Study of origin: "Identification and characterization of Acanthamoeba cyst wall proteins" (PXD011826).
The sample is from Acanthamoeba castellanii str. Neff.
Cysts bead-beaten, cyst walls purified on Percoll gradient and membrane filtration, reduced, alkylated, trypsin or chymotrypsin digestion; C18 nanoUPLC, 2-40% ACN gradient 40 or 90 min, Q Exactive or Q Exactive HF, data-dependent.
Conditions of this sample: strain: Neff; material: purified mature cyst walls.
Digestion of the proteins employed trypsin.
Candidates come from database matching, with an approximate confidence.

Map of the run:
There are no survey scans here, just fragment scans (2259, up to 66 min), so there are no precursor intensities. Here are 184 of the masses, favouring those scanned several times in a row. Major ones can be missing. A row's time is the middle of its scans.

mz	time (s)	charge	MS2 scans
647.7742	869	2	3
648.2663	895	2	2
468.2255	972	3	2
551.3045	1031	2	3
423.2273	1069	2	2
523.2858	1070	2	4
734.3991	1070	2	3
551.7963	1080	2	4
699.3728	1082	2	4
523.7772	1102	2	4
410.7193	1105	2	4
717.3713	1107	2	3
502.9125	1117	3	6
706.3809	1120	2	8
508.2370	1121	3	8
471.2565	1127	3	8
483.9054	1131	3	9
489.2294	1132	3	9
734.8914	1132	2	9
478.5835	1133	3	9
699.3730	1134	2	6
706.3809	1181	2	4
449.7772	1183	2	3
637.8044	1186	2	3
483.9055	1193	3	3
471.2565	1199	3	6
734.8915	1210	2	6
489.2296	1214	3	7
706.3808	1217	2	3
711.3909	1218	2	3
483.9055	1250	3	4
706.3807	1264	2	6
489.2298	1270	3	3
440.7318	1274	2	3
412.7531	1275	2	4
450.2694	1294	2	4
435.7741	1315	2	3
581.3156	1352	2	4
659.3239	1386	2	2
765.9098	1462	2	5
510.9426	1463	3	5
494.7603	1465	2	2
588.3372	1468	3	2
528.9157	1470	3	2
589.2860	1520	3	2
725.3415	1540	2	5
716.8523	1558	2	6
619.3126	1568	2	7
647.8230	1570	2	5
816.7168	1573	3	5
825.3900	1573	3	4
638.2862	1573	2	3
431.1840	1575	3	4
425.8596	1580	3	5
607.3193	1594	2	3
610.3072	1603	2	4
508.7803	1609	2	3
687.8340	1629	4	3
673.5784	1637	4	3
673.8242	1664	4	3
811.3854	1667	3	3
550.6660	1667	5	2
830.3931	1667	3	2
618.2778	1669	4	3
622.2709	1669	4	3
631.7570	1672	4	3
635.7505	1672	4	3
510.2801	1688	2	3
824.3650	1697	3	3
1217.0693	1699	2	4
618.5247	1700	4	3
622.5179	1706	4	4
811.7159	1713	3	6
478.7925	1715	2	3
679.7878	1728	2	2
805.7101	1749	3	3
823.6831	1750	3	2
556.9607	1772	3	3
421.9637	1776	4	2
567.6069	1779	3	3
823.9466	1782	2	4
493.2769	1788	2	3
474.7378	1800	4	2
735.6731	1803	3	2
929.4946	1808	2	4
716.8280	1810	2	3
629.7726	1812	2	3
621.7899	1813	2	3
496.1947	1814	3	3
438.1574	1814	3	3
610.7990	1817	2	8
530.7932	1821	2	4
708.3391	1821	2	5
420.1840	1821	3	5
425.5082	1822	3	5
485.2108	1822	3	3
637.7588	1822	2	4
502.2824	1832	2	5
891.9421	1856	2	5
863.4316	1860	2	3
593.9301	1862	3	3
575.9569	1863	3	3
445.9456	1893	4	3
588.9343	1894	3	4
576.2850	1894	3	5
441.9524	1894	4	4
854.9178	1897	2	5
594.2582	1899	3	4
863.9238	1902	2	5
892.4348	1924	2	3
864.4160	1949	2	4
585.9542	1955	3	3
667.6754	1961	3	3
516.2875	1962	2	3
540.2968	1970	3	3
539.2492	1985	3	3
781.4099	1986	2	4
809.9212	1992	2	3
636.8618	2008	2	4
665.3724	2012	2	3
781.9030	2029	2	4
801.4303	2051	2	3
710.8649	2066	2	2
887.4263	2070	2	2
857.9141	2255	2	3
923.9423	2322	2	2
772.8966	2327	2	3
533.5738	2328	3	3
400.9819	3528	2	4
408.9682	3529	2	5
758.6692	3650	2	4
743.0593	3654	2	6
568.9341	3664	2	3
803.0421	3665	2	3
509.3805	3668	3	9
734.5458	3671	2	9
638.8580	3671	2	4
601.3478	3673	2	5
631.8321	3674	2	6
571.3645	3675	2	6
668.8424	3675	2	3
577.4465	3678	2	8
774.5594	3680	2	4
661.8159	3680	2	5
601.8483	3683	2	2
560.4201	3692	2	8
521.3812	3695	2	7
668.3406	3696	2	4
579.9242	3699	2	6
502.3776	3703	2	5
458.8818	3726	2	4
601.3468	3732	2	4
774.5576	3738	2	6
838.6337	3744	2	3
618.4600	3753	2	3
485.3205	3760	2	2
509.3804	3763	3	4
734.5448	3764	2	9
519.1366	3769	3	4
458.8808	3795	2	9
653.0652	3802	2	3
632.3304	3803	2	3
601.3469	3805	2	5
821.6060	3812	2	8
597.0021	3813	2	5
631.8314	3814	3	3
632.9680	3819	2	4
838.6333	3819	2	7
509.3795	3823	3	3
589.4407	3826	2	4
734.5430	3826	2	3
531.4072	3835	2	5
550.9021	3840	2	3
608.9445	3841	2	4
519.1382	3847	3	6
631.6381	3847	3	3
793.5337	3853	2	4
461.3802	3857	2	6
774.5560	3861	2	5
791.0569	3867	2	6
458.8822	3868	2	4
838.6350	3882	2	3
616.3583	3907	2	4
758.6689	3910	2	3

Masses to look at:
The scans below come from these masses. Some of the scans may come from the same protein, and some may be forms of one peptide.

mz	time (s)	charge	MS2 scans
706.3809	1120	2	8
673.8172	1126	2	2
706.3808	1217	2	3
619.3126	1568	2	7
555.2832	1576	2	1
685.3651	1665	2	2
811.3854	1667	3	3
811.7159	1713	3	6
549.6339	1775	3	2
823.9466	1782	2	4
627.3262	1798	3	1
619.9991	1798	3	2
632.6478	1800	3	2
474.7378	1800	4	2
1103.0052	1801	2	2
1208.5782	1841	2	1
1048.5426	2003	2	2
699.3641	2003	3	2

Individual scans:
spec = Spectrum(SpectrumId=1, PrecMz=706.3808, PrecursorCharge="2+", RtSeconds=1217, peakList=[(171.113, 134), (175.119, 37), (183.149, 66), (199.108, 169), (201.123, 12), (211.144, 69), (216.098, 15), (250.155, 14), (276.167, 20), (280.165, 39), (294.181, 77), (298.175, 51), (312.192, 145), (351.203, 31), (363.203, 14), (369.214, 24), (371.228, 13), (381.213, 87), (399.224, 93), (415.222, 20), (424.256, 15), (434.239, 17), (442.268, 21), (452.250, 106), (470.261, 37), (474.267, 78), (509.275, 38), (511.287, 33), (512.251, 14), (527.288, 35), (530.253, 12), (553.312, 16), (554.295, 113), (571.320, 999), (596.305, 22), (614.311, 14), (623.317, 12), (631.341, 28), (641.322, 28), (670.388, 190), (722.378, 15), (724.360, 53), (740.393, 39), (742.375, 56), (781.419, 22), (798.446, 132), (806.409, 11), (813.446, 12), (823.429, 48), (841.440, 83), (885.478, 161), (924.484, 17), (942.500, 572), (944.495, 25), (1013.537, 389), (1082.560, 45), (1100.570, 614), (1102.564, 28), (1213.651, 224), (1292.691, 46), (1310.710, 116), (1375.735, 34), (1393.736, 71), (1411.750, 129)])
Peak annotations: a2 at 171.11, y1 at 175.12, int(PL-28) at 183.15, b2 at 199.11, int(LS) at 201.12, int(PL) at 211.14, int(SQ) at 216.10, y2 at 276.17, int(PLS-18) at 280.17, b3-18 at 294.18, int(PLS) at 298.18, b3 at 312.19, int(PLSA) at 369.21, a4 at 371.23, b4-18 at 381.21, b4 at 399.22, y8-18(2+) at 434.24, a5 at 442.27, b5-18 at 452.25, b5 at 470.26, y4 at 474.27, b6-18 at 509.28, y5-18 at 553.31, y5-17 at 554.30, y5 at 571.32, b7-18 at 596.31, b7 at 614.31, y6 at 670.39, b8-18 at 724.36, b8 at 742.38, y7-17 at 781.42, y7 at 798.45, a9 at 813.45, b9-18 at 823.43, b9 at 841.44, y8 at 885.48, y9-18 at 924.48, y9 at 942.50, y10 at 1013.54, y11-18 at 1082.56, y11 at 1100.57, y12 at 1213.65, y13-18 at 1292.69, y13 at 1310.71, prec at 1411.75
Shortlist: {"TPLSAGSQVPPTTR": 0.99}
Protein: Carbohydrate binding domain cbm49 protein (ACA1_245650, L8GK98)

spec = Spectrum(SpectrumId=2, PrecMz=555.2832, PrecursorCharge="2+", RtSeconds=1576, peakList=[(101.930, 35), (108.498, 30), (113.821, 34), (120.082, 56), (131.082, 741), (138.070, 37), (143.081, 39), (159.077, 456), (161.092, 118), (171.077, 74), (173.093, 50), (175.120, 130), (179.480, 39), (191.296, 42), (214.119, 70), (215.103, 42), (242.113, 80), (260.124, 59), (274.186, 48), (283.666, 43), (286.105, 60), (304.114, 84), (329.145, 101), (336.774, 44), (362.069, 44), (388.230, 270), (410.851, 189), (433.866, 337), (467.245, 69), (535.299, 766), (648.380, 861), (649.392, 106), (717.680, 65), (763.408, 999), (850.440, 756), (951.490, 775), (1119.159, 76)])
Peak annotations: immonium F at 120.08, a2 at 131.08, b2 at 159.08, int(AT) at 173.09, y1 at 175.12, int(NV) at 214.12, b3-18 at 242.11, b3 at 260.12, y2 at 274.19, int(TSD-18) at 286.11, int(TSD) at 304.11, b4-18 at 329.15, y3 at 388.23, y8-18(2+) at 467.25, y4 at 535.30, y5 at 648.38, y6 at 763.41, y7 at 850.44, y8 at 951.49
Shortlist: {"SATSDLFNVR": 0.99}
Protein: Carbohydrate binding domain cbm49 protein (ACA1_245650, L8GK98)

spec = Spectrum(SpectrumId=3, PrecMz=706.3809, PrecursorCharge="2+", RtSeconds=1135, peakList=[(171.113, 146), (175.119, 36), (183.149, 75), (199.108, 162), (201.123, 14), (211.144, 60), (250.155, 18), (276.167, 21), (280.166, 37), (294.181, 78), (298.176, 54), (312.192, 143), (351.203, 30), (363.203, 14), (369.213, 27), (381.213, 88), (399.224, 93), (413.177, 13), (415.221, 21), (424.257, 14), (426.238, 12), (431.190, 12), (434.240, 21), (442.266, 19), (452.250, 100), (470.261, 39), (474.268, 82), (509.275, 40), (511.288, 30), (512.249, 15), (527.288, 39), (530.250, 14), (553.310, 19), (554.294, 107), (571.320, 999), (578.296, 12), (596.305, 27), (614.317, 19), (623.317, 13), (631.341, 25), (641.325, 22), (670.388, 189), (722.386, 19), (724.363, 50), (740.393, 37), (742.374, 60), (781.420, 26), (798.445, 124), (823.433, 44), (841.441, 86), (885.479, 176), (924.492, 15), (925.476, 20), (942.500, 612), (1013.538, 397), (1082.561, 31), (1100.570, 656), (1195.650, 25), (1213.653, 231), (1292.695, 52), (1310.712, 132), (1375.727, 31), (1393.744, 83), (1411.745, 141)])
The same precursor as scan 1. The peaks in common include scan 1's y6, y7, y8, y9, y10, y11, y12 and y13.
Peak annotations: a2 at 171.11, y1 at 175.12, int(PL-28) at 183.15, b2 at 199.11, int(LS) at 201.12, int(PL) at 211.14, y2 at 276.17, int(PLS-18) at 280.17, b3-18 at 294.18, int(PLS) at 298.18, b3 at 312.19, int(PLSA) at 369.21, b4-18 at 381.21, b4 at 399.22, int(PLSAG) at 426.24, y8-18(2+) at 434.24, a5 at 442.27, b5-18 at 452.25, b5 at 470.26, y4 at 474.27, b6-18 at 509.28, b6 at 527.29, y5-18 at 553.31, y5-17 at 554.29, y5 at 571.32, b7-18 at 596.31, b7 at 614.32, y6 at 670.39, b8-18 at 724.36, b8 at 742.37, y7-17 at 781.42, y7 at 798.45, b9-18 at 823.43, b9 at 841.44, y8 at 885.48, y9-18 at 924.49, y9-17 at 925.48, y9 at 942.50, y10 at 1013.54, y11-18 at 1082.56, y11 at 1100.57, y12-18 at 1195.65, y12 at 1213.65, y13-18 at 1292.70, y13 at 1310.71, prec at 1411.75
Shortlist: {"TPLSAGSQVPPTTR": 0.99}
Protein: Carbohydrate binding domain cbm49 protein (ACA1_245650, L8GK98)

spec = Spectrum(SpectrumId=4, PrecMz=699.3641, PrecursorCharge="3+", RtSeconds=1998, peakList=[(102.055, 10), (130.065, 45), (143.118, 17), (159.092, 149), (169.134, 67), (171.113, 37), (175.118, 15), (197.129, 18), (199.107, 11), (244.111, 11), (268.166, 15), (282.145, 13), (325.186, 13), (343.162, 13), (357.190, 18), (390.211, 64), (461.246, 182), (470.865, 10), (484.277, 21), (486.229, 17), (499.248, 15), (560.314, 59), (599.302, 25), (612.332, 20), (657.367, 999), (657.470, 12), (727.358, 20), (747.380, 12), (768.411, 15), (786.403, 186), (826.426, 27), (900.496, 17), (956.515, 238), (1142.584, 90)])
Peak annotations: immonium E at 102.06, int(GL-28) at 143.12, immonium W at 159.09, int(PV-28) at 169.13, int(GL) at 171.11, y1 at 175.12, int(PV) at 197.13, int(PT) at 199.11, int(PVA) at 268.17, int(PVAG) at 325.19, int(DQV) at 343.16, int(WGL) at 357.19, y4 at 390.21, y5 at 461.25, int(PTTAI) at 484.28, b6 at 499.25, y6 at 560.31, int(PTTAID) at 599.30, b7 at 612.33, y7 at 657.37, b8 at 727.36, y8-18 at 768.41, y8 at 786.40, y16-17(2+) at 826.43, y10 at 956.52, y11 at 1142.58
Shortlist: {"GAPTTAIDQVWGLEPVAGASR": 0.99}
Protein: Carbohydrate binding domain cbm49 protein (ACA1_245650, L8GK98)

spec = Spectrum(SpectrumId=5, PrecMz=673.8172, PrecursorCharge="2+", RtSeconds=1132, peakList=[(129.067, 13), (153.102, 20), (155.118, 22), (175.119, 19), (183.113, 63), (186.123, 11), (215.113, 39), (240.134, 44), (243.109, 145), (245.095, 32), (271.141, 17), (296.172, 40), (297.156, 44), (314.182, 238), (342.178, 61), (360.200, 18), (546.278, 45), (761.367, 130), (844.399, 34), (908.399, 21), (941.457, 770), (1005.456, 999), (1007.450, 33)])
Peak annotations: b2 at 129.07, y1 at 175.12, a4 at 215.11, b4 at 243.11, int(PM(ox)) at 245.10, a5 at 314.18, b5 at 342.18, y3 at 360.20, y4 at 546.28, y6 at 761.37, y7 at 908.40, y8-64 at 941.46, y8 at 1005.46
Shortlist: {"GAGGVPM(ox)SQWNAR": 0.99}
Protein: Carbohydrate binding domain cbm49 protein (ACA1_245650, L8GK98)

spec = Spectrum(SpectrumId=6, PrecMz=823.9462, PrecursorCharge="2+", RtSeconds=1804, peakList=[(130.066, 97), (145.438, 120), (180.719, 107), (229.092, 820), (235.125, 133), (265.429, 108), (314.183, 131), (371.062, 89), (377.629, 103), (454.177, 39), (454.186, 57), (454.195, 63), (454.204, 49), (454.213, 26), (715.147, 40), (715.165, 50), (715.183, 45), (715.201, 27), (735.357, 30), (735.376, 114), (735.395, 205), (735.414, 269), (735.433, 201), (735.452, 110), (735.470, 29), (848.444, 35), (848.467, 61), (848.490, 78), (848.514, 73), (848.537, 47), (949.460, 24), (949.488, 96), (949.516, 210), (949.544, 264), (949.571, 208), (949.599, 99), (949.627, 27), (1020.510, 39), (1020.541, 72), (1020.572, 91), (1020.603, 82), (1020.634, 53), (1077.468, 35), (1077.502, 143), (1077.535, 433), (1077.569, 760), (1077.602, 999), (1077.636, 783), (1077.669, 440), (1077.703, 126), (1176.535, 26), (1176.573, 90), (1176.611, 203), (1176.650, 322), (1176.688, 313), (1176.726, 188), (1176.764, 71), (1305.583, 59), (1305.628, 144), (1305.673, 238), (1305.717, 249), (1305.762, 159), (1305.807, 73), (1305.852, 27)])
Peak annotations: b3 at 229.09, b5-17 at 454.20, y7 at 735.41, y8 at 848.49, y9 at 949.54, y10 at 1020.57, y11 at 1077.60, y12 at 1176.69, y13 at 1305.72
Shortlist: {"GGNIEVGATLGAGYIVR": 0.99}
Protein: Carbohydrate binding domain cbm49 protein (ACA1_245650, L8GK98)

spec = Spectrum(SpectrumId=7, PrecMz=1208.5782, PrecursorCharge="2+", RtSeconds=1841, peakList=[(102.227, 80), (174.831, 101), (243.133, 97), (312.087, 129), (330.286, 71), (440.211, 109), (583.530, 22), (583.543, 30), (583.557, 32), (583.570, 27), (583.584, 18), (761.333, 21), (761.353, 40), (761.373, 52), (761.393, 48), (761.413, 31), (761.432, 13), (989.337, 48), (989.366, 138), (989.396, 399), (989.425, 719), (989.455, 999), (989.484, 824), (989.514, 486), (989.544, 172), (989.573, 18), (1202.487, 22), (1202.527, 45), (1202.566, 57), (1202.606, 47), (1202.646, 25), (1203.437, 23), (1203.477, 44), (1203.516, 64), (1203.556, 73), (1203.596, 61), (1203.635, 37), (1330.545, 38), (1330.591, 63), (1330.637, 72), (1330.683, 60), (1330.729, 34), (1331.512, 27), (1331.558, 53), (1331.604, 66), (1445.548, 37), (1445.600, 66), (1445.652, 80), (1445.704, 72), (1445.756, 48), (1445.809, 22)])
Peak annotations: b2 at 243.13, b4-18 at 440.21, y6 at 761.37, y8 at 989.46, y11 at 1202.57, y13 at 1330.64
Shortlist: {"IEQSLGSAWNGAGGVPMSQWNAR": 0.60}
Protein: Carbohydrate binding domain cbm49 protein (ACA1_245650, L8GK98), if the peptide is right

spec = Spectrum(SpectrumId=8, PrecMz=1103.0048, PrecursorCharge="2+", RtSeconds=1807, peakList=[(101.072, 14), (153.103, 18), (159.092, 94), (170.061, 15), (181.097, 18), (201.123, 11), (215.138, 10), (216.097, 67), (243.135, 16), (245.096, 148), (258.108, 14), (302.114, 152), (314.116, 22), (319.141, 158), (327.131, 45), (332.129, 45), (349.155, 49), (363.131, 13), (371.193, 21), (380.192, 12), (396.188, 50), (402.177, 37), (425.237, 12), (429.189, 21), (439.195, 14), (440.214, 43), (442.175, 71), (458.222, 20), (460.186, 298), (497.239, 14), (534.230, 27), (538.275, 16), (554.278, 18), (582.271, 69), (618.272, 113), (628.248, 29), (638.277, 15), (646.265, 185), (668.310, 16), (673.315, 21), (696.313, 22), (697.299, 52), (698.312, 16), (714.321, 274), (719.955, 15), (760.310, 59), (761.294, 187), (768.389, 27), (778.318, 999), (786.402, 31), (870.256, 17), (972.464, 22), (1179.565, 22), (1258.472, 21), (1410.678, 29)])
Peak annotations: immonium Q at 101.07, immonium W at 159.09, int(SL) at 201.12, a2 at 215.14, int(QS) at 216.10, b2 at 243.14, int(PM(ox)) at 245.10, int(EQ) at 258.11, y2-17 at 302.11, int(PM(ox)S-18) at 314.12, y2 at 319.14, int(PM(ox)S) at 332.13, int(M(ox)SQ) at 363.13, b3 at 371.19, int(SQW) at 402.18, y3-18 at 429.19, b4-18 at 440.21, b4 at 458.22, int(PM(ox)SQ) at 460.19, y4 at 534.23, b5-17 at 554.28, int(PM(ox)SQW) at 646.27, y6-64 at 714.32, y6-18 at 760.31, y6-17 at 761.29, b8-18 at 768.39, y6 at 778.32, b8 at 786.40, b9 at 972.46, b15-17 at 1410.68
Shortlist: {"IEQSLGSAWNGAGGVPM(ox)SQWN": 0.90}
Protein: Carbohydrate binding domain cbm49 protein (ACA1_245650, L8GK98)

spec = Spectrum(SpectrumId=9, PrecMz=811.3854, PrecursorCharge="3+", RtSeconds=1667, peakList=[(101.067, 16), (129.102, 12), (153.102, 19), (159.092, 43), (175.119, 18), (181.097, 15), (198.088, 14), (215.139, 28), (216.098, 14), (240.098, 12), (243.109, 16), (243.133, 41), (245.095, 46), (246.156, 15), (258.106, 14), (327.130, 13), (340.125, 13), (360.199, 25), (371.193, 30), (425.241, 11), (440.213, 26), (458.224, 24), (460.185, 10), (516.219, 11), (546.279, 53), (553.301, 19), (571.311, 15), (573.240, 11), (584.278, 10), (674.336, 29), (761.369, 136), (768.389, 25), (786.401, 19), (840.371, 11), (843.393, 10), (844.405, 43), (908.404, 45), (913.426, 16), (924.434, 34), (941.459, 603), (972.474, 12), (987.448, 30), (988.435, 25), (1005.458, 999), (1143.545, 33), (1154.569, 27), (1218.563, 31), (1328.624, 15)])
Against scan 8, this peptide measures about 227.14 Da heavier. Recurring here: scan 8's b2, b3, b4, b8 and b9. Moved by the same mass: scan 8's y2 to 546.28 (y4 here), y4 to 761.37 (y6 here), y6 to 1005.46 (y8 here).
Peak annotations: immonium W at 159.09, y1 at 175.12, int(QS-18) at 198.09, a2 at 215.14, int(QS) at 216.10, int(NGA) at 243.11, b2 at 243.13, int(PM(ox)) at 245.10, y2 at 246.16, y3 at 360.20, b3 at 371.19, b4-18 at 440.21, b4 at 458.22, int(PM(ox)SQ) at 460.19, int(SQWN) at 516.22, y4 at 546.28, b5-18 at 553.30, b5 at 571.31, y5 at 674.34, y6 at 761.37, b8-18 at 768.39, b8 at 786.40, y7-64 at 844.41, y7 at 908.40, y8-64 at 941.46, b9 at 972.47, y8-18 at 987.45, y8-17 at 988.44, y8 at 1005.46, b11 at 1143.55, y11-64 at 1154.57, y11 at 1218.56, b14 at 1328.62
Shortlist: {"IEQSLGSAWNGAGGVPM(ox)SQWNAR": 0.99}
Protein: Carbohydrate binding domain cbm49 protein (ACA1_245650, L8GK98)

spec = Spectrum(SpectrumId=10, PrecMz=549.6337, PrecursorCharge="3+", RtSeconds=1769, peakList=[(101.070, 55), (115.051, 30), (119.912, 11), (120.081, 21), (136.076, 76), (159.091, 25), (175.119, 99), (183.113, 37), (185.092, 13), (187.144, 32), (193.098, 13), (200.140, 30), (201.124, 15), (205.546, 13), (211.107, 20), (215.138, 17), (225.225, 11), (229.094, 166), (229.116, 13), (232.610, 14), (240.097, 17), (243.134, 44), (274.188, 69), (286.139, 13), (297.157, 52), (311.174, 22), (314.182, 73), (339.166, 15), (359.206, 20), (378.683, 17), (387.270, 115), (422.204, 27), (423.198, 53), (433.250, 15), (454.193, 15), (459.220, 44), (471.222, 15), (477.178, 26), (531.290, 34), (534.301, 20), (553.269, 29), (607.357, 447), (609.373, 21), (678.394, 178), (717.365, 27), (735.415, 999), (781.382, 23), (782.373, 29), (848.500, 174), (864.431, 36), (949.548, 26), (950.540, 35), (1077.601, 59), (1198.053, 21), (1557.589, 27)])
The same neutral mass as scan 6, at another charge. Recurring here: that scan's b3, y7, y8, y9 and y11.
Peak annotations: b2 at 115.05, immonium Y at 136.08, y1 at 175.12, int(TL-28) at 187.14, int(TL) at 215.14, b3 at 229.09, int(IE) at 243.13, y2 at 274.19, int(EVG) at 286.14, y3 at 387.27, b5-17 at 454.19, b5 at 471.22, y5 at 607.36, y6 at 678.39, y7 at 735.42, b9-18 at 781.38, b9-17 at 782.37, y8 at 848.50, y9 at 949.55, y11 at 1077.60
Shortlist: {"GGNIEVGATLGAGYIVR": 0.99}
Protein: Carbohydrate binding domain cbm49 protein (ACA1_245650, L8GK98)

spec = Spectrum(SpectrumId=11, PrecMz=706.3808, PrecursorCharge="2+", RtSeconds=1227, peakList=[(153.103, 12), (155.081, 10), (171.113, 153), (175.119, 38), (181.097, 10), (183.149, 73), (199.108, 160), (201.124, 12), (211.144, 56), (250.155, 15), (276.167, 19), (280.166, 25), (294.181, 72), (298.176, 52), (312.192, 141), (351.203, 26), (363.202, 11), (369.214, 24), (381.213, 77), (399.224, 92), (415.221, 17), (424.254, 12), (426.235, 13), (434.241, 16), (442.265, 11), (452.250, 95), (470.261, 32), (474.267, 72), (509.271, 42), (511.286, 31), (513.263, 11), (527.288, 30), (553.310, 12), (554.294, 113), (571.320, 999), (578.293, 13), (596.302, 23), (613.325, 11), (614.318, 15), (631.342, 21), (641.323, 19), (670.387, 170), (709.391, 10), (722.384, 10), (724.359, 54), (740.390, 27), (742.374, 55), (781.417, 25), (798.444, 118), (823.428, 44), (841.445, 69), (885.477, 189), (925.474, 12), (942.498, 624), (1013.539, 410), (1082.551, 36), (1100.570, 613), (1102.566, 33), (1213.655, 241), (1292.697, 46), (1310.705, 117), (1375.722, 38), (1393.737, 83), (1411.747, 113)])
Same precursor as scan 1 and at about the same time. Recurring here: that scan's y6, y7, y8, y9, y10, y11, y12 and y13.
Peak annotations: a2 at 171.11, y1 at 175.12, b2-18 at 181.10, int(PL-28) at 183.15, b2 at 199.11, int(LS) at 201.12, int(PL) at 211.14, y2 at 276.17, int(PLS-18) at 280.17, b3-18 at 294.18, int(PLS) at 298.18, b3 at 312.19, int(PLSA) at 369.21, b4-18 at 381.21, b4 at 399.22, int(PLSAG) at 426.24, y8-18(2+) at 434.24, a5 at 442.27, b5-18 at 452.25, b5 at 470.26, y4 at 474.27, b6-18 at 509.27, y5-18 at 553.31, y5-17 at 554.29, y5 at 571.32, b7-18 at 596.30, b7 at 614.32, y6 at 670.39, b8-18 at 724.36, b8 at 742.37, y7-17 at 781.42, y7 at 798.44, b9-18 at 823.43, b9 at 841.45, y8 at 885.48, y9-17 at 925.47, y9 at 942.50, y10 at 1013.54, y11-18 at 1082.55, y11 at 1100.57, y12 at 1213.66, y13-18 at 1292.70, y13 at 1310.71, prec at 1411.75
Shortlist: {"TPLSAGSQVPPTTR": 0.99}
Protein: Carbohydrate binding domain cbm49 protein (ACA1_245650, L8GK98)

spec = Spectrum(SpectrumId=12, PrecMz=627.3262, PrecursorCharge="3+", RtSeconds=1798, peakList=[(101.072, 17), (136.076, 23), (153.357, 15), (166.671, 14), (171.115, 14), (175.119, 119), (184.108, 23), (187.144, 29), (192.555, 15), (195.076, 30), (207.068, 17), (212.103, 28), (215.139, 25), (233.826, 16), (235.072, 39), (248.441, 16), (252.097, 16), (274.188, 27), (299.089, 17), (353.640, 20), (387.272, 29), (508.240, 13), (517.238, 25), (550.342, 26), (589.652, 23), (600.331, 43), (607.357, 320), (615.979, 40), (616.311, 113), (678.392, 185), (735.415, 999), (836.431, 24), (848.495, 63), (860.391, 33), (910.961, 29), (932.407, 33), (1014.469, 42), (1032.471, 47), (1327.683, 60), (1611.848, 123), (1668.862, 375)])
Against scan 10, this peptide measures about 233.08 Da heavier. Recurring here: scan 10's y1, y2, y3, y5, y6, y7 and y8.
Peak annotations: immonium Y at 136.08, y1 at 175.12, a2 at 184.11, int(TL-28) at 187.14, b2-17 at 195.08, b2 at 212.10, int(TL) at 215.14, b3-17 at 252.10, y2 at 274.19, y3 at 387.27, y4 at 550.34, y5 at 607.36, y6 at 678.39, y7 at 735.42, y8 at 848.50, b9 at 860.39, b11-18 at 1014.47, b11 at 1032.47, y16 at 1611.85, y17 at 1668.86
Shortlist: {"NPGGNIEVGATLGAGYIVR + a sodium ion in place of a proton (+21.982 Da) (site open)": 0.90}
Protein: Carbohydrate binding domain cbm49 protein (ACA1_245650, L8GK98)

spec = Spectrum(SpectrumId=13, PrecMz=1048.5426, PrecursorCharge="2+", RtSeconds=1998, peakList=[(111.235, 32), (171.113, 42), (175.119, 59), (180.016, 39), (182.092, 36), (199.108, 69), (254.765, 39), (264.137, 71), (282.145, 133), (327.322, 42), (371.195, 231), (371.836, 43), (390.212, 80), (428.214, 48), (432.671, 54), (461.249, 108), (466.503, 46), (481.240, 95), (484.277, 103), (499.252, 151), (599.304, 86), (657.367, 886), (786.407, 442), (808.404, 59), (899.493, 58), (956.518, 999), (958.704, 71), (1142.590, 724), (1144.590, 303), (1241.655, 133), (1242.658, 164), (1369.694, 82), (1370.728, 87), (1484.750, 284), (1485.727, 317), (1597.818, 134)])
Same neutral mass as scan 4, in a different charge state and at about the same time. Shared peaks include that scan's b6, y1, y4, y5, y7, y8, y10 and y11.
Peak annotations: int(GL) at 171.11, y1 at 175.12, int(PT) at 199.11, int(APTT) at 371.20, y4 at 390.21, b5 at 428.21, y5 at 461.25, b6-18 at 481.24, int(PTTAI) at 484.28, b6 at 499.25, int(PTTAID) at 599.30, y7 at 657.37, y8 at 786.41, y9 at 899.49, y10 at 956.52, y11 at 1142.59, y12 at 1241.66, y12 M+1 at 1242.66, y14 at 1484.75, y15 at 1597.82
Shortlist: {"GAPTTAIDQVWGLEPVAGASR": 0.99}
Protein: Carbohydrate binding domain cbm49 protein (ACA1_245650, L8GK98)

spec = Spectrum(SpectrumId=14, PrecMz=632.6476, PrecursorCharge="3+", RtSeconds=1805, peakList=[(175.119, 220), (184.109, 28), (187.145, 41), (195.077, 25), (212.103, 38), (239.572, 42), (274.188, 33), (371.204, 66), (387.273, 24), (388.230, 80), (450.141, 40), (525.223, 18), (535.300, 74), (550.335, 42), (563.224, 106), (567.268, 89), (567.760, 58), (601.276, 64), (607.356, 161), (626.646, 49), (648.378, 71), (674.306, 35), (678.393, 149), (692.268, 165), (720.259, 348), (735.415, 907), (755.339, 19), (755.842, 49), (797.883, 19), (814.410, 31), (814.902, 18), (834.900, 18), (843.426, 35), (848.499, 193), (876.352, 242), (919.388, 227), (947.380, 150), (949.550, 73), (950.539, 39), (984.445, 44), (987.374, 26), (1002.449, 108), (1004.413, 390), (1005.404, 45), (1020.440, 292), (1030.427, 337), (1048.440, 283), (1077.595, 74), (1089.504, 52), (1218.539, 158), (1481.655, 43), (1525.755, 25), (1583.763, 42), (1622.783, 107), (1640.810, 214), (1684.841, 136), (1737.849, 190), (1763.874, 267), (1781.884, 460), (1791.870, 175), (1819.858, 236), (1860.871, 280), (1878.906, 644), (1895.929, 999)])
Relative to scan 12, this peptide measures about 15.96 Da heavier. Recurring here: that scan's y1, y2, y3, y4, y5, y6, y7 and y8. Shifted by that mass: that scan's b9 to 876.35, b11 to 1048.44, y17 to 1684.84.
Peak annotations: y1 at 175.12, a2 at 184.11, b2-17 at 195.08, b2 at 212.10, y2 at 274.19, y3 at 387.27, y4 at 550.34, y5 at 607.36, prec-18(3+) at 626.65, y6 at 678.39, a7 at 692.27, b7 at 720.26, y7 at 735.42, y16(2+) at 814.41, y8 at 848.50, b9 at 876.35, y9 at 949.55, a11 at 1020.44, b11-18 at 1030.43, b11 at 1048.44, y11 at 1077.60, b13 at 1218.54, y17 at 1684.84, y18-18 at 1763.87, y18 at 1781.88, prec at 1895.93
Shortlist: {"NPGGNIEVGATLGAGYIVR plus a calcium ion in place of two protons (+37.947 Da), site not determined": 0.90}
Protein: Carbohydrate binding domain cbm49 protein (ACA1_245650, L8GK98)

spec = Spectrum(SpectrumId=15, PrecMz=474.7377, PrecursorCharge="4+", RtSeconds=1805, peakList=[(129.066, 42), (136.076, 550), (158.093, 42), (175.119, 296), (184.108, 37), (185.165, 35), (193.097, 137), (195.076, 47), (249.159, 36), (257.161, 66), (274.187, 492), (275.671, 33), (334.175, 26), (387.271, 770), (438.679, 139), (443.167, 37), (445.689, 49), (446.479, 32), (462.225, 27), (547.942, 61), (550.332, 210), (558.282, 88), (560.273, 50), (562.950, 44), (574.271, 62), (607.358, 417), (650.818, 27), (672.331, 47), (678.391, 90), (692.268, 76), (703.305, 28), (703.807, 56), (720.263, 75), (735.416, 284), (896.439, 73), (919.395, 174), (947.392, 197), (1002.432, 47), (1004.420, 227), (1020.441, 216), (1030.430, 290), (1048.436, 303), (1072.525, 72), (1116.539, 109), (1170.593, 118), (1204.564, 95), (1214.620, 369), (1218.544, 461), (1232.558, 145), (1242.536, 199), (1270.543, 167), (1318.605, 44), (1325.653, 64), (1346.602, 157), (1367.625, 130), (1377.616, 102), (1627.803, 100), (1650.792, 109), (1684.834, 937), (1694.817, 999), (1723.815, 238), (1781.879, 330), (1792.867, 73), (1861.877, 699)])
The same neutral mass as scan 14, at another charge and at about the same time. Recurring here: scan 14's y2, y3, y4, y5, y6, y7, y17 and y18.
Peak annotations: int(GA) at 129.07, immonium Y at 136.08, y1-17 at 158.09, y1 at 175.12, a2 at 184.11, b2-17 at 195.08, y2-17 at 257.16, y2 at 274.19, y4(2+) at 275.67, int(GYI) at 334.18, y3 at 387.27, y4 at 550.33, y5 at 607.36, y13(2+) at 672.33, y6 at 678.39, a7 at 692.27, b7 at 720.26, y7 at 735.42, a10 at 919.40, b10 at 947.39, a11 at 1020.44, b11-18 at 1030.43, b11 at 1048.44, b13 at 1218.54, a15 at 1318.61, y13-18 at 1325.65, b15 at 1346.60, y16 at 1627.80, y17 at 1684.83, y18 at 1781.88
Shortlist: {"NPGGNIEVGATLGAGYIVR and a calcium ion in place of two protons (+37.947 Da), position not fixed by the fragments": 0.90}
Protein: Carbohydrate binding domain cbm49 protein (ACA1_245650, L8GK98)

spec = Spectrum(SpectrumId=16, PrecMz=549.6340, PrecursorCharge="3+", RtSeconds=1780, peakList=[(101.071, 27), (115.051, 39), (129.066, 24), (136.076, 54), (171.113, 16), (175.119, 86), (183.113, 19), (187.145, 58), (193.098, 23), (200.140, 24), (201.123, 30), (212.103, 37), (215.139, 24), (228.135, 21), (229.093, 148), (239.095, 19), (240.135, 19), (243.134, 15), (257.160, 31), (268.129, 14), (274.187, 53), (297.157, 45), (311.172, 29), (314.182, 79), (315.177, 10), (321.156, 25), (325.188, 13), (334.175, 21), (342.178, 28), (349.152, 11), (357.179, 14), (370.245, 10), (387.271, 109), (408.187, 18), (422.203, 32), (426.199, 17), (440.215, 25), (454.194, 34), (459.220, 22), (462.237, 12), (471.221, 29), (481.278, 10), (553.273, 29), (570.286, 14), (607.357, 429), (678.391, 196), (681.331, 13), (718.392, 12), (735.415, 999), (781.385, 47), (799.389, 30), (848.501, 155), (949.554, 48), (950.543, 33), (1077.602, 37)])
Same precursor as scan 10 and at about the same time. Shared peaks include that scan's y2, y3, y5, y6, y7, y8, y9 and y11.
Peak annotations: int(GA-28) at 101.07, b2 at 115.05, int(GA) at 129.07, immonium Y at 136.08, int(LG) at 171.11, y1 at 175.12, int(TL-28) at 187.15, int(NI-28) at 200.14, int(TL) at 215.14, int(NI) at 228.14, b3 at 229.09, int(IE) at 243.13, y2-17 at 257.16, y2 at 274.19, a4 at 314.18, int(GYI) at 334.18, b4 at 342.18, int(GAGY) at 349.15, int(NIE) at 357.18, y3-17 at 370.25, y3 at 387.27, b5-17 at 454.19, b5 at 471.22, b6 at 570.29, y5 at 607.36, y6 at 678.39, y7-17 at 718.39, y7 at 735.42, b9-18 at 781.39, b9 at 799.39, y8 at 848.50, y9 at 949.55, y11 at 1077.60
Shortlist: {"GGNIEVGATLGAGYIVR": 0.99}
Protein: Carbohydrate binding domain cbm49 protein (ACA1_245650, L8GK98)

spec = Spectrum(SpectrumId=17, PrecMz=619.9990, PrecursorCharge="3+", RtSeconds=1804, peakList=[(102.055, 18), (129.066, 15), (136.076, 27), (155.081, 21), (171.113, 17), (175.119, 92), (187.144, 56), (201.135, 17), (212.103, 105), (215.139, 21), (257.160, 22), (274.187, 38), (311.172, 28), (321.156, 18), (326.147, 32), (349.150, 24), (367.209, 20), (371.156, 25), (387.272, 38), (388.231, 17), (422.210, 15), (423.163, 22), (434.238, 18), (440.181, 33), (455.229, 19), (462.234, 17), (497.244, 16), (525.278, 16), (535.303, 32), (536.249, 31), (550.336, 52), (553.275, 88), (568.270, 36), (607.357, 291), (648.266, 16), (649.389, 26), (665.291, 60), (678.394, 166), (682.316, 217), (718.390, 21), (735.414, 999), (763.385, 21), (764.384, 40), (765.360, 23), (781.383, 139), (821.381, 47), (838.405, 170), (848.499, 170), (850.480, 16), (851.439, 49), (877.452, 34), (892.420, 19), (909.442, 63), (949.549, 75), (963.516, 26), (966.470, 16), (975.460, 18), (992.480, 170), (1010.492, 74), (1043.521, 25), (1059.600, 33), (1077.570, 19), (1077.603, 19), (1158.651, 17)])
Compared with scan 12, the neutral mass is about 21.98 Da lighter. The peaks in common include scan 12's y1, y2, y3, y4, y5, y6, y7 and y8. Moved by the same mass: scan 12's b9 to 838.41, b11 to 1010.49.
Peak annotations: immonium E at 102.06, int(GA) at 129.07, immonium Y at 136.08, int(PG) at 155.08, int(LG) at 171.11, y1 at 175.12, int(TL-28) at 187.14, b2 at 212.10, int(TL) at 215.14, y2-17 at 257.16, y2 at 274.19, b4 at 326.15, int(GAGY) at 349.15, y3 at 387.27, b5-17 at 423.16, a6 at 525.28, b6-17 at 536.25, y4 at 550.34, b6 at 553.28, int(PGGNIE) at 568.27, y5 at 607.36, b7-17 at 665.29, y6 at 678.39, b7 at 682.32, y7-17 at 718.39, y7 at 735.41, b8 at 781.38, b9-17 at 821.38, b9 at 838.41, y8 at 848.50, b10-17 at 892.42, b10 at 909.44, y9 at 949.55, b11-18 at 992.48, b11 at 1010.49, y11-18 at 1059.60, y11 at 1077.60
Shortlist: {"NPGGNIEVGATLGAGYIVR": 0.99}
Protein: Carbohydrate binding domain cbm49 protein (ACA1_245650, L8GK98)

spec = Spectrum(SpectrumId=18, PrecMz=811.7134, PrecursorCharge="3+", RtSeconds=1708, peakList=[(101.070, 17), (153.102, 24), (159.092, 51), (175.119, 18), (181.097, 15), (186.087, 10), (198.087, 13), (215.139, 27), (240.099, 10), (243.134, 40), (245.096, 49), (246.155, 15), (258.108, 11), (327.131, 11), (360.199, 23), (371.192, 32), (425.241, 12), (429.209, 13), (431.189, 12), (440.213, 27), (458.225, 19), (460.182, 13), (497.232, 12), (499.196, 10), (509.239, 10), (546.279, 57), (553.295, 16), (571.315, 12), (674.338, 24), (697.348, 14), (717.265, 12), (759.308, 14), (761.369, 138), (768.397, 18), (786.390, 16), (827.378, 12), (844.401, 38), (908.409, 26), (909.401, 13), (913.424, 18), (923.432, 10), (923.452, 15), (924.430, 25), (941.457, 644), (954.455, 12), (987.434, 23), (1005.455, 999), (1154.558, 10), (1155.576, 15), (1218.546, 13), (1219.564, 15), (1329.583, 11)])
Against scan 9, the neutral mass is about 0.98 Da heavier. Shared peaks include that scan's y1, y2, y3, y4, y5, y6, y7 and y8.
Peak annotations: immonium Q at 101.07, immonium W at 159.09, y1 at 175.12, int(NA) at 186.09, a2 at 215.14, int(EQ-18) at 240.10, b2 at 243.13, int(PM(ox)) at 245.10, y2 at 246.16, int(EQ) at 258.11, y3 at 360.20, b3 at 371.19, b4-18 at 440.21, b4 at 458.23, int(SAWN(deam)) at 460.18, y4 at 546.28, b5-18 at 553.30, b5 at 571.32, y5 at 674.34, b7-18 at 697.35, y6 at 761.37, b8-18 at 768.40, b8 at 786.39, y7-64 at 844.40, y7 at 908.41, y8-64 at 941.46, y8-18 at 987.43, y8 at 1005.46
Shortlist: {"IEQSLGSAWN(deam)GAGGVPM(ox)SQWNAR": 0.70}
Protein: Carbohydrate binding domain cbm49 protein (ACA1_245650, L8GK98), if the peptide is right

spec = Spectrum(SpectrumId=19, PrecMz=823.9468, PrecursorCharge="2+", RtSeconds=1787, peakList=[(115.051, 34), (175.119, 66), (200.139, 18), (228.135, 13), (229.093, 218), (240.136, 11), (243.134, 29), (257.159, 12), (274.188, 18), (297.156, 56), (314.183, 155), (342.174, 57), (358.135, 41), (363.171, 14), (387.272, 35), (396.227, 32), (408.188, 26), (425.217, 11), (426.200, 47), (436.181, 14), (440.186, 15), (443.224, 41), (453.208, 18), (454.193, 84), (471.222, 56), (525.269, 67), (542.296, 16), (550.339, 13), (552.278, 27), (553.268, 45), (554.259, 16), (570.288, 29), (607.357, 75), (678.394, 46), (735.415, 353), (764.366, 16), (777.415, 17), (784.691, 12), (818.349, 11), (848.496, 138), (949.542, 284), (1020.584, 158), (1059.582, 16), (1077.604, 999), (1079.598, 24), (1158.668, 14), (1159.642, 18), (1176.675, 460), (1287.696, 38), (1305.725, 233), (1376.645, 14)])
The same neutral mass as scan 10, at another charge and at about the same time. Shared peaks include scan 10's y2, y3, y5, y6, y7, y8, y9 and y11.
Peak annotations: b2 at 115.05, y1 at 175.12, int(NI-28) at 200.14, int(NI) at 228.14, b3 at 229.09, int(IE) at 243.13, y2-17 at 257.16, y2 at 274.19, a4 at 314.18, b4 at 342.17, y3 at 387.27, a5 at 443.22, b5-18 at 453.21, b5-17 at 454.19, b5 at 471.22, a6 at 542.30, y4 at 550.34, b6-18 at 552.28, b6 at 570.29, y5 at 607.36, y6 at 678.39, y7 at 735.42, y8 at 848.50, y9 at 949.54, y10 at 1020.58, y11 at 1077.60, y12-18 at 1158.67, y12-17 at 1159.64, y12 at 1176.68, y13-18 at 1287.70, y13 at 1305.73
Shortlist: {"GGNIEVGATLGAGYIVR": 0.99}
Protein: Carbohydrate binding domain cbm49 protein (ACA1_245650, L8GK98)

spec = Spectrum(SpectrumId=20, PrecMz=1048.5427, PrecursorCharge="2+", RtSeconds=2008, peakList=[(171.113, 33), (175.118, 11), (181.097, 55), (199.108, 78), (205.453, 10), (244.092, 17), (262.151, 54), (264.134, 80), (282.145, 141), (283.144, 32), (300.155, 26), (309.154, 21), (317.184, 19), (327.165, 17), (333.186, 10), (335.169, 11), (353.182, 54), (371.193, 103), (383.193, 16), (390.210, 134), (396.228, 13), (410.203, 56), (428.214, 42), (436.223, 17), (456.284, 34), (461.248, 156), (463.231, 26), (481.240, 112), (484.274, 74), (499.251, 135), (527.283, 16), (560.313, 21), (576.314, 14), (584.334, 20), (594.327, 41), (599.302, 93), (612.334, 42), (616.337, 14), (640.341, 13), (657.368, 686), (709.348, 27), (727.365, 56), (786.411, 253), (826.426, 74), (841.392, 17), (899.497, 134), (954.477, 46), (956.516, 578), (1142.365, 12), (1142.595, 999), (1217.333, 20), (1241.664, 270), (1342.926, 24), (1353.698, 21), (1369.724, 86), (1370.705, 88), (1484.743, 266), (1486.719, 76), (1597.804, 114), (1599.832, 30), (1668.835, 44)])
The same precursor as scan 13 and at about the same time. Shared peaks include that scan's y5, y7, y8, y9, y10, y11, y12 and y14.
Peak annotations: int(GL) at 171.11, y1 at 175.12, int(PT-18) at 181.10, int(PT) at 199.11, int(DQ) at 244.09, y2 at 262.15, int(PTT-18) at 282.15, int(PTT) at 300.16, b4-18 at 309.15, b4 at 327.17, y3 at 333.19, int(APTT) at 371.19, y4 at 390.21, b5-18 at 410.20, b5 at 428.21, y5 at 461.25, b6-18 at 481.24, int(PTTAI) at 484.27, b6 at 499.25, y6 at 560.31, b7-18 at 594.33, int(PTTAID) at 599.30, b7 at 612.33, y7-17 at 640.34, y7 at 657.37, b8-18 at 709.35, b8 at 727.37, y8 at 786.41, y16-17(2+) at 826.43, y9 at 899.50, b10 at 954.48, y10 at 956.52, y11 at 1142.60, y12 at 1241.66, y13 at 1369.72, y14 at 1484.74
Shortlist: {"GAPTTAIDQVWGLEPVAGASR": 0.99}
Protein: Carbohydrate binding domain cbm49 protein (ACA1_245650, L8GK98)

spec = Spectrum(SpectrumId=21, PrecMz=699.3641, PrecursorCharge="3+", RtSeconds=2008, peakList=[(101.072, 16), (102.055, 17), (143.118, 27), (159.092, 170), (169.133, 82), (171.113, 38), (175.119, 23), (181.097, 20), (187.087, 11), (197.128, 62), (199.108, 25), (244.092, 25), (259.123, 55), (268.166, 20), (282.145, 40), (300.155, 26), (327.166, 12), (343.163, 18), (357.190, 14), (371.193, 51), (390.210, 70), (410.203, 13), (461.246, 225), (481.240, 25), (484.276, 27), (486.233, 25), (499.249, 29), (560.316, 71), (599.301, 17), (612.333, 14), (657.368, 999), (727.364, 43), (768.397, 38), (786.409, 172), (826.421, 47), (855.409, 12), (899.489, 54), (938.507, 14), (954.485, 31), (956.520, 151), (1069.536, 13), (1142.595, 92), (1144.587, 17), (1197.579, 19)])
The same precursor as scan 4 and at about the same time. Recurring here: that scan's y1, y4, y5, y6, y7, y8, y10 and y11.
Peak annotations: a2 at 101.07, immonium E at 102.06, int(GL-28) at 143.12, immonium W at 159.09, int(PV-28) at 169.13, int(GL) at 171.11, y1 at 175.12, int(PT-18) at 181.10, int(PV) at 197.13, int(PT) at 199.11, int(DQ) at 244.09, int(PVA) at 268.17, int(PTT-18) at 282.15, int(PTT) at 300.16, b4 at 327.17, int(DQV) at 343.16, int(WGL) at 357.19, int(APTT) at 371.19, y4 at 390.21, b5-18 at 410.20, y5 at 461.25, b6-18 at 481.24, int(PTTAI) at 484.28, int(WGLE) at 486.23, b6 at 499.25, y6 at 560.32, int(PTTAID) at 599.30, b7 at 612.33, y7 at 657.37, b8 at 727.36, y8-18 at 768.40, y8 at 786.41, y16-17(2+) at 826.42, b9 at 855.41, y9 at 899.49, y10-18 at 938.51, b10 at 954.49, y10 at 956.52, y11 at 1142.60, b12 at 1197.58
Shortlist: {"GAPTTAIDQVWGLEPVAGASR": 0.99}
Protein: Carbohydrate binding domain cbm49 protein (ACA1_245650, L8GK98)

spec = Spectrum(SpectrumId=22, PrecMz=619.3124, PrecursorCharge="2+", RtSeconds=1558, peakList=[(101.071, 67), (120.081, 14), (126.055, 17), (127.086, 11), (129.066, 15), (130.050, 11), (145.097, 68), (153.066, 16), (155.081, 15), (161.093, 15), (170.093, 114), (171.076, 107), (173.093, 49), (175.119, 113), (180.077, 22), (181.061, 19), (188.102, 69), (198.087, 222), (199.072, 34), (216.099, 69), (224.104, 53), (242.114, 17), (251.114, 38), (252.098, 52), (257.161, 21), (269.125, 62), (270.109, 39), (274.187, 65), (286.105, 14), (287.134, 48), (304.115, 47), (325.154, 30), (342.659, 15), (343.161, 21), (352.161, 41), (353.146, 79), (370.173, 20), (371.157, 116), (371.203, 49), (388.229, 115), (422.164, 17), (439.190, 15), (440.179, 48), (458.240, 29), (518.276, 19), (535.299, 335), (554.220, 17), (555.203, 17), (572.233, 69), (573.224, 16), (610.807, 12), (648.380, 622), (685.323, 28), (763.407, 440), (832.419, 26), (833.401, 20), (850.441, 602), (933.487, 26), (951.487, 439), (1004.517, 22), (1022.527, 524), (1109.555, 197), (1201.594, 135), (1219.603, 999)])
Relative to scan 2, the neutral mass is about 128.06 Da heavier. Recurring here: that scan's y1, y2, y3, y4, y5, y6, y7 and y8. Moved by the same mass: scan 2's b2 to 287.13 (b3 here).
Peak annotations: a1 at 101.07, immonium F at 120.08, int(AT-28) at 145.10, int(AT-18) at 155.08, int(AT) at 173.09, y1 at 175.12, a2 at 188.10, b2-18 at 198.09, b2-17 at 199.07, b2 at 216.10, y2-17 at 257.16, b3-18 at 269.13, b3-17 at 270.11, y2 at 274.19, int(TSD-18) at 286.11, b3 at 287.13, int(TSD) at 304.12, b4-18 at 370.17, b4-17 at 371.16, y3-17 at 371.20, y3 at 388.23, y4-17 at 518.28, y4 at 535.30, b6-18 at 572.23, y5 at 648.38, b7-18 at 685.32, y6 at 763.41, y7-18 at 832.42, y7 at 850.44, y8-18 at 933.49, y8 at 951.49, y9-18 at 1004.52, y9 at 1022.53, y10 at 1109.56
Shortlist: {"QSATSDLFNVR": 0.99}
Protein: Carbohydrate binding domain cbm49 protein (ACA1_245650, L8GK98)

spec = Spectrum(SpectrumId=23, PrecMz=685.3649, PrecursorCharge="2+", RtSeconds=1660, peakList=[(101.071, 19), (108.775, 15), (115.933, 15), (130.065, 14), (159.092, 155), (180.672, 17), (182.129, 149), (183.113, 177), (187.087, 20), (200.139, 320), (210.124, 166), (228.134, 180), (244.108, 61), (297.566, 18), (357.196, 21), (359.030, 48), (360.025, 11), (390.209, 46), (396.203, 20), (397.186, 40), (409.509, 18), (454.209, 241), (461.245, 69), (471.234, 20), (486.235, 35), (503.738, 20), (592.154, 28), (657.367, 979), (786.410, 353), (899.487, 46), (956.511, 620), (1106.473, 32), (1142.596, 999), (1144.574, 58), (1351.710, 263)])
Relative to scan 4, the neutral mass is about 726.36 Da lighter. The peaks in common include that scan's y4, y5, y7, y8, y10 and y11.
Peak annotations: a1 at 101.07, immonium W at 159.09, a2 at 200.14, b2-18 at 210.12, b2 at 228.13, int(WG) at 244.11, y4 at 390.21, b3-18 at 396.20, b3-17 at 397.19, b4-17 at 454.21, y5 at 461.25, b4 at 471.23, int(WGLE) at 486.24, y7 at 657.37, y8 at 786.41, y9 at 899.49, y10 at 956.51, y11 at 1142.60
Shortlist: {"QVWGLEPVAGASR": 0.99}
Protein: Carbohydrate binding domain cbm49 protein (ACA1_245650, L8GK98)

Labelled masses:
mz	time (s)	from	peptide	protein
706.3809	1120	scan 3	TPLSAGSQVPPTTR	Carbohydrate binding domain cbm49 protein (L8GK98)
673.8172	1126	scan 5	GAGGVPM(ox)SQWNAR	Carbohydrate binding domain cbm49 protein (L8GK98)
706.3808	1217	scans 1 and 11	TPLSAGSQVPPTTR	Carbohydrate binding domain cbm49 protein (L8GK98)
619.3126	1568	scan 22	QSATSDLFNVR	Carbohydrate binding domain cbm49 protein (L8GK98)
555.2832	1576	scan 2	SATSDLFNVR	Carbohydrate binding domain cbm49 protein (L8GK98)
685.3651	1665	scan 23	QVWGLEPVAGASR	Carbohydrate binding domain cbm49 protein (L8GK98)
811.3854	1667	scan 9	IEQSLGSAWNGAGGVPM(ox)SQWNAR	Carbohydrate binding domain cbm49 protein (L8GK98)
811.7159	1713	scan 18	IEQSLGSAWN(deam)GAGGVPM(ox)SQWNAR (uncertain)	Carbohydrate binding domain cbm49 protein (L8GK98), if the peptide is right
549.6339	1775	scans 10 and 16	GGNIEVGATLGAGYIVR	Carbohydrate binding domain cbm49 protein (L8GK98)
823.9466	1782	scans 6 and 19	GGNIEVGATLGAGYIVR	Carbohydrate binding domain cbm49 protein (L8GK98)
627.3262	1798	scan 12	NPGGNIEVGATLGAGYIVR with a sodium ion in place of a proton (+21.982 Da) (unlocalised)	Carbohydrate binding domain cbm49 protein (L8GK98)
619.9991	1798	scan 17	NPGGNIEVGATLGAGYIVR	Carbohydrate binding domain cbm49 protein (L8GK98)
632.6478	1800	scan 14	NPGGNIEVGATLGAGYIVR and a calcium ion in place of two protons (+37.947 Da), position not fixed by the fragments	Carbohydrate binding domain cbm49 protein (L8GK98)
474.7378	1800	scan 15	NPGGNIEVGATLGAGYIVR and a calcium ion in place of two protons (+37.947 Da), position not fixed by the fragments	Carbohydrate binding domain cbm49 protein (L8GK98)
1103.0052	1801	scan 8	IEQSLGSAWNGAGGVPM(ox)SQWN	Carbohydrate binding domain cbm49 protein (L8GK98)
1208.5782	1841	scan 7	IEQSLGSAWNGAGGVPMSQWNAR (uncertain)	Carbohydrate binding domain cbm49 protein (L8GK98), if the peptide is right
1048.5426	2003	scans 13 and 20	GAPTTAIDQVWGLEPVAGASR	Carbohydrate binding domain cbm49 protein (L8GK98)
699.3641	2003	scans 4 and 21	GAPTTAIDQVWGLEPVAGASR	Carbohydrate binding domain cbm49 protein (L8GK98)

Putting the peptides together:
- Scans 1, 2, 3, 4, 5, 6, 8, 9, 10, 11, 12, 13, 14, 15, 16, 17, 19, 20, 21, 22 and 23: 10 peptides of Carbohydrate binding domain cbm49 protein (ACA1_245650, L8GK98). These scans cover residues 27-49, 66-86 and 235-278 of its 431 residues. Scans 7 and 18 may belong here too.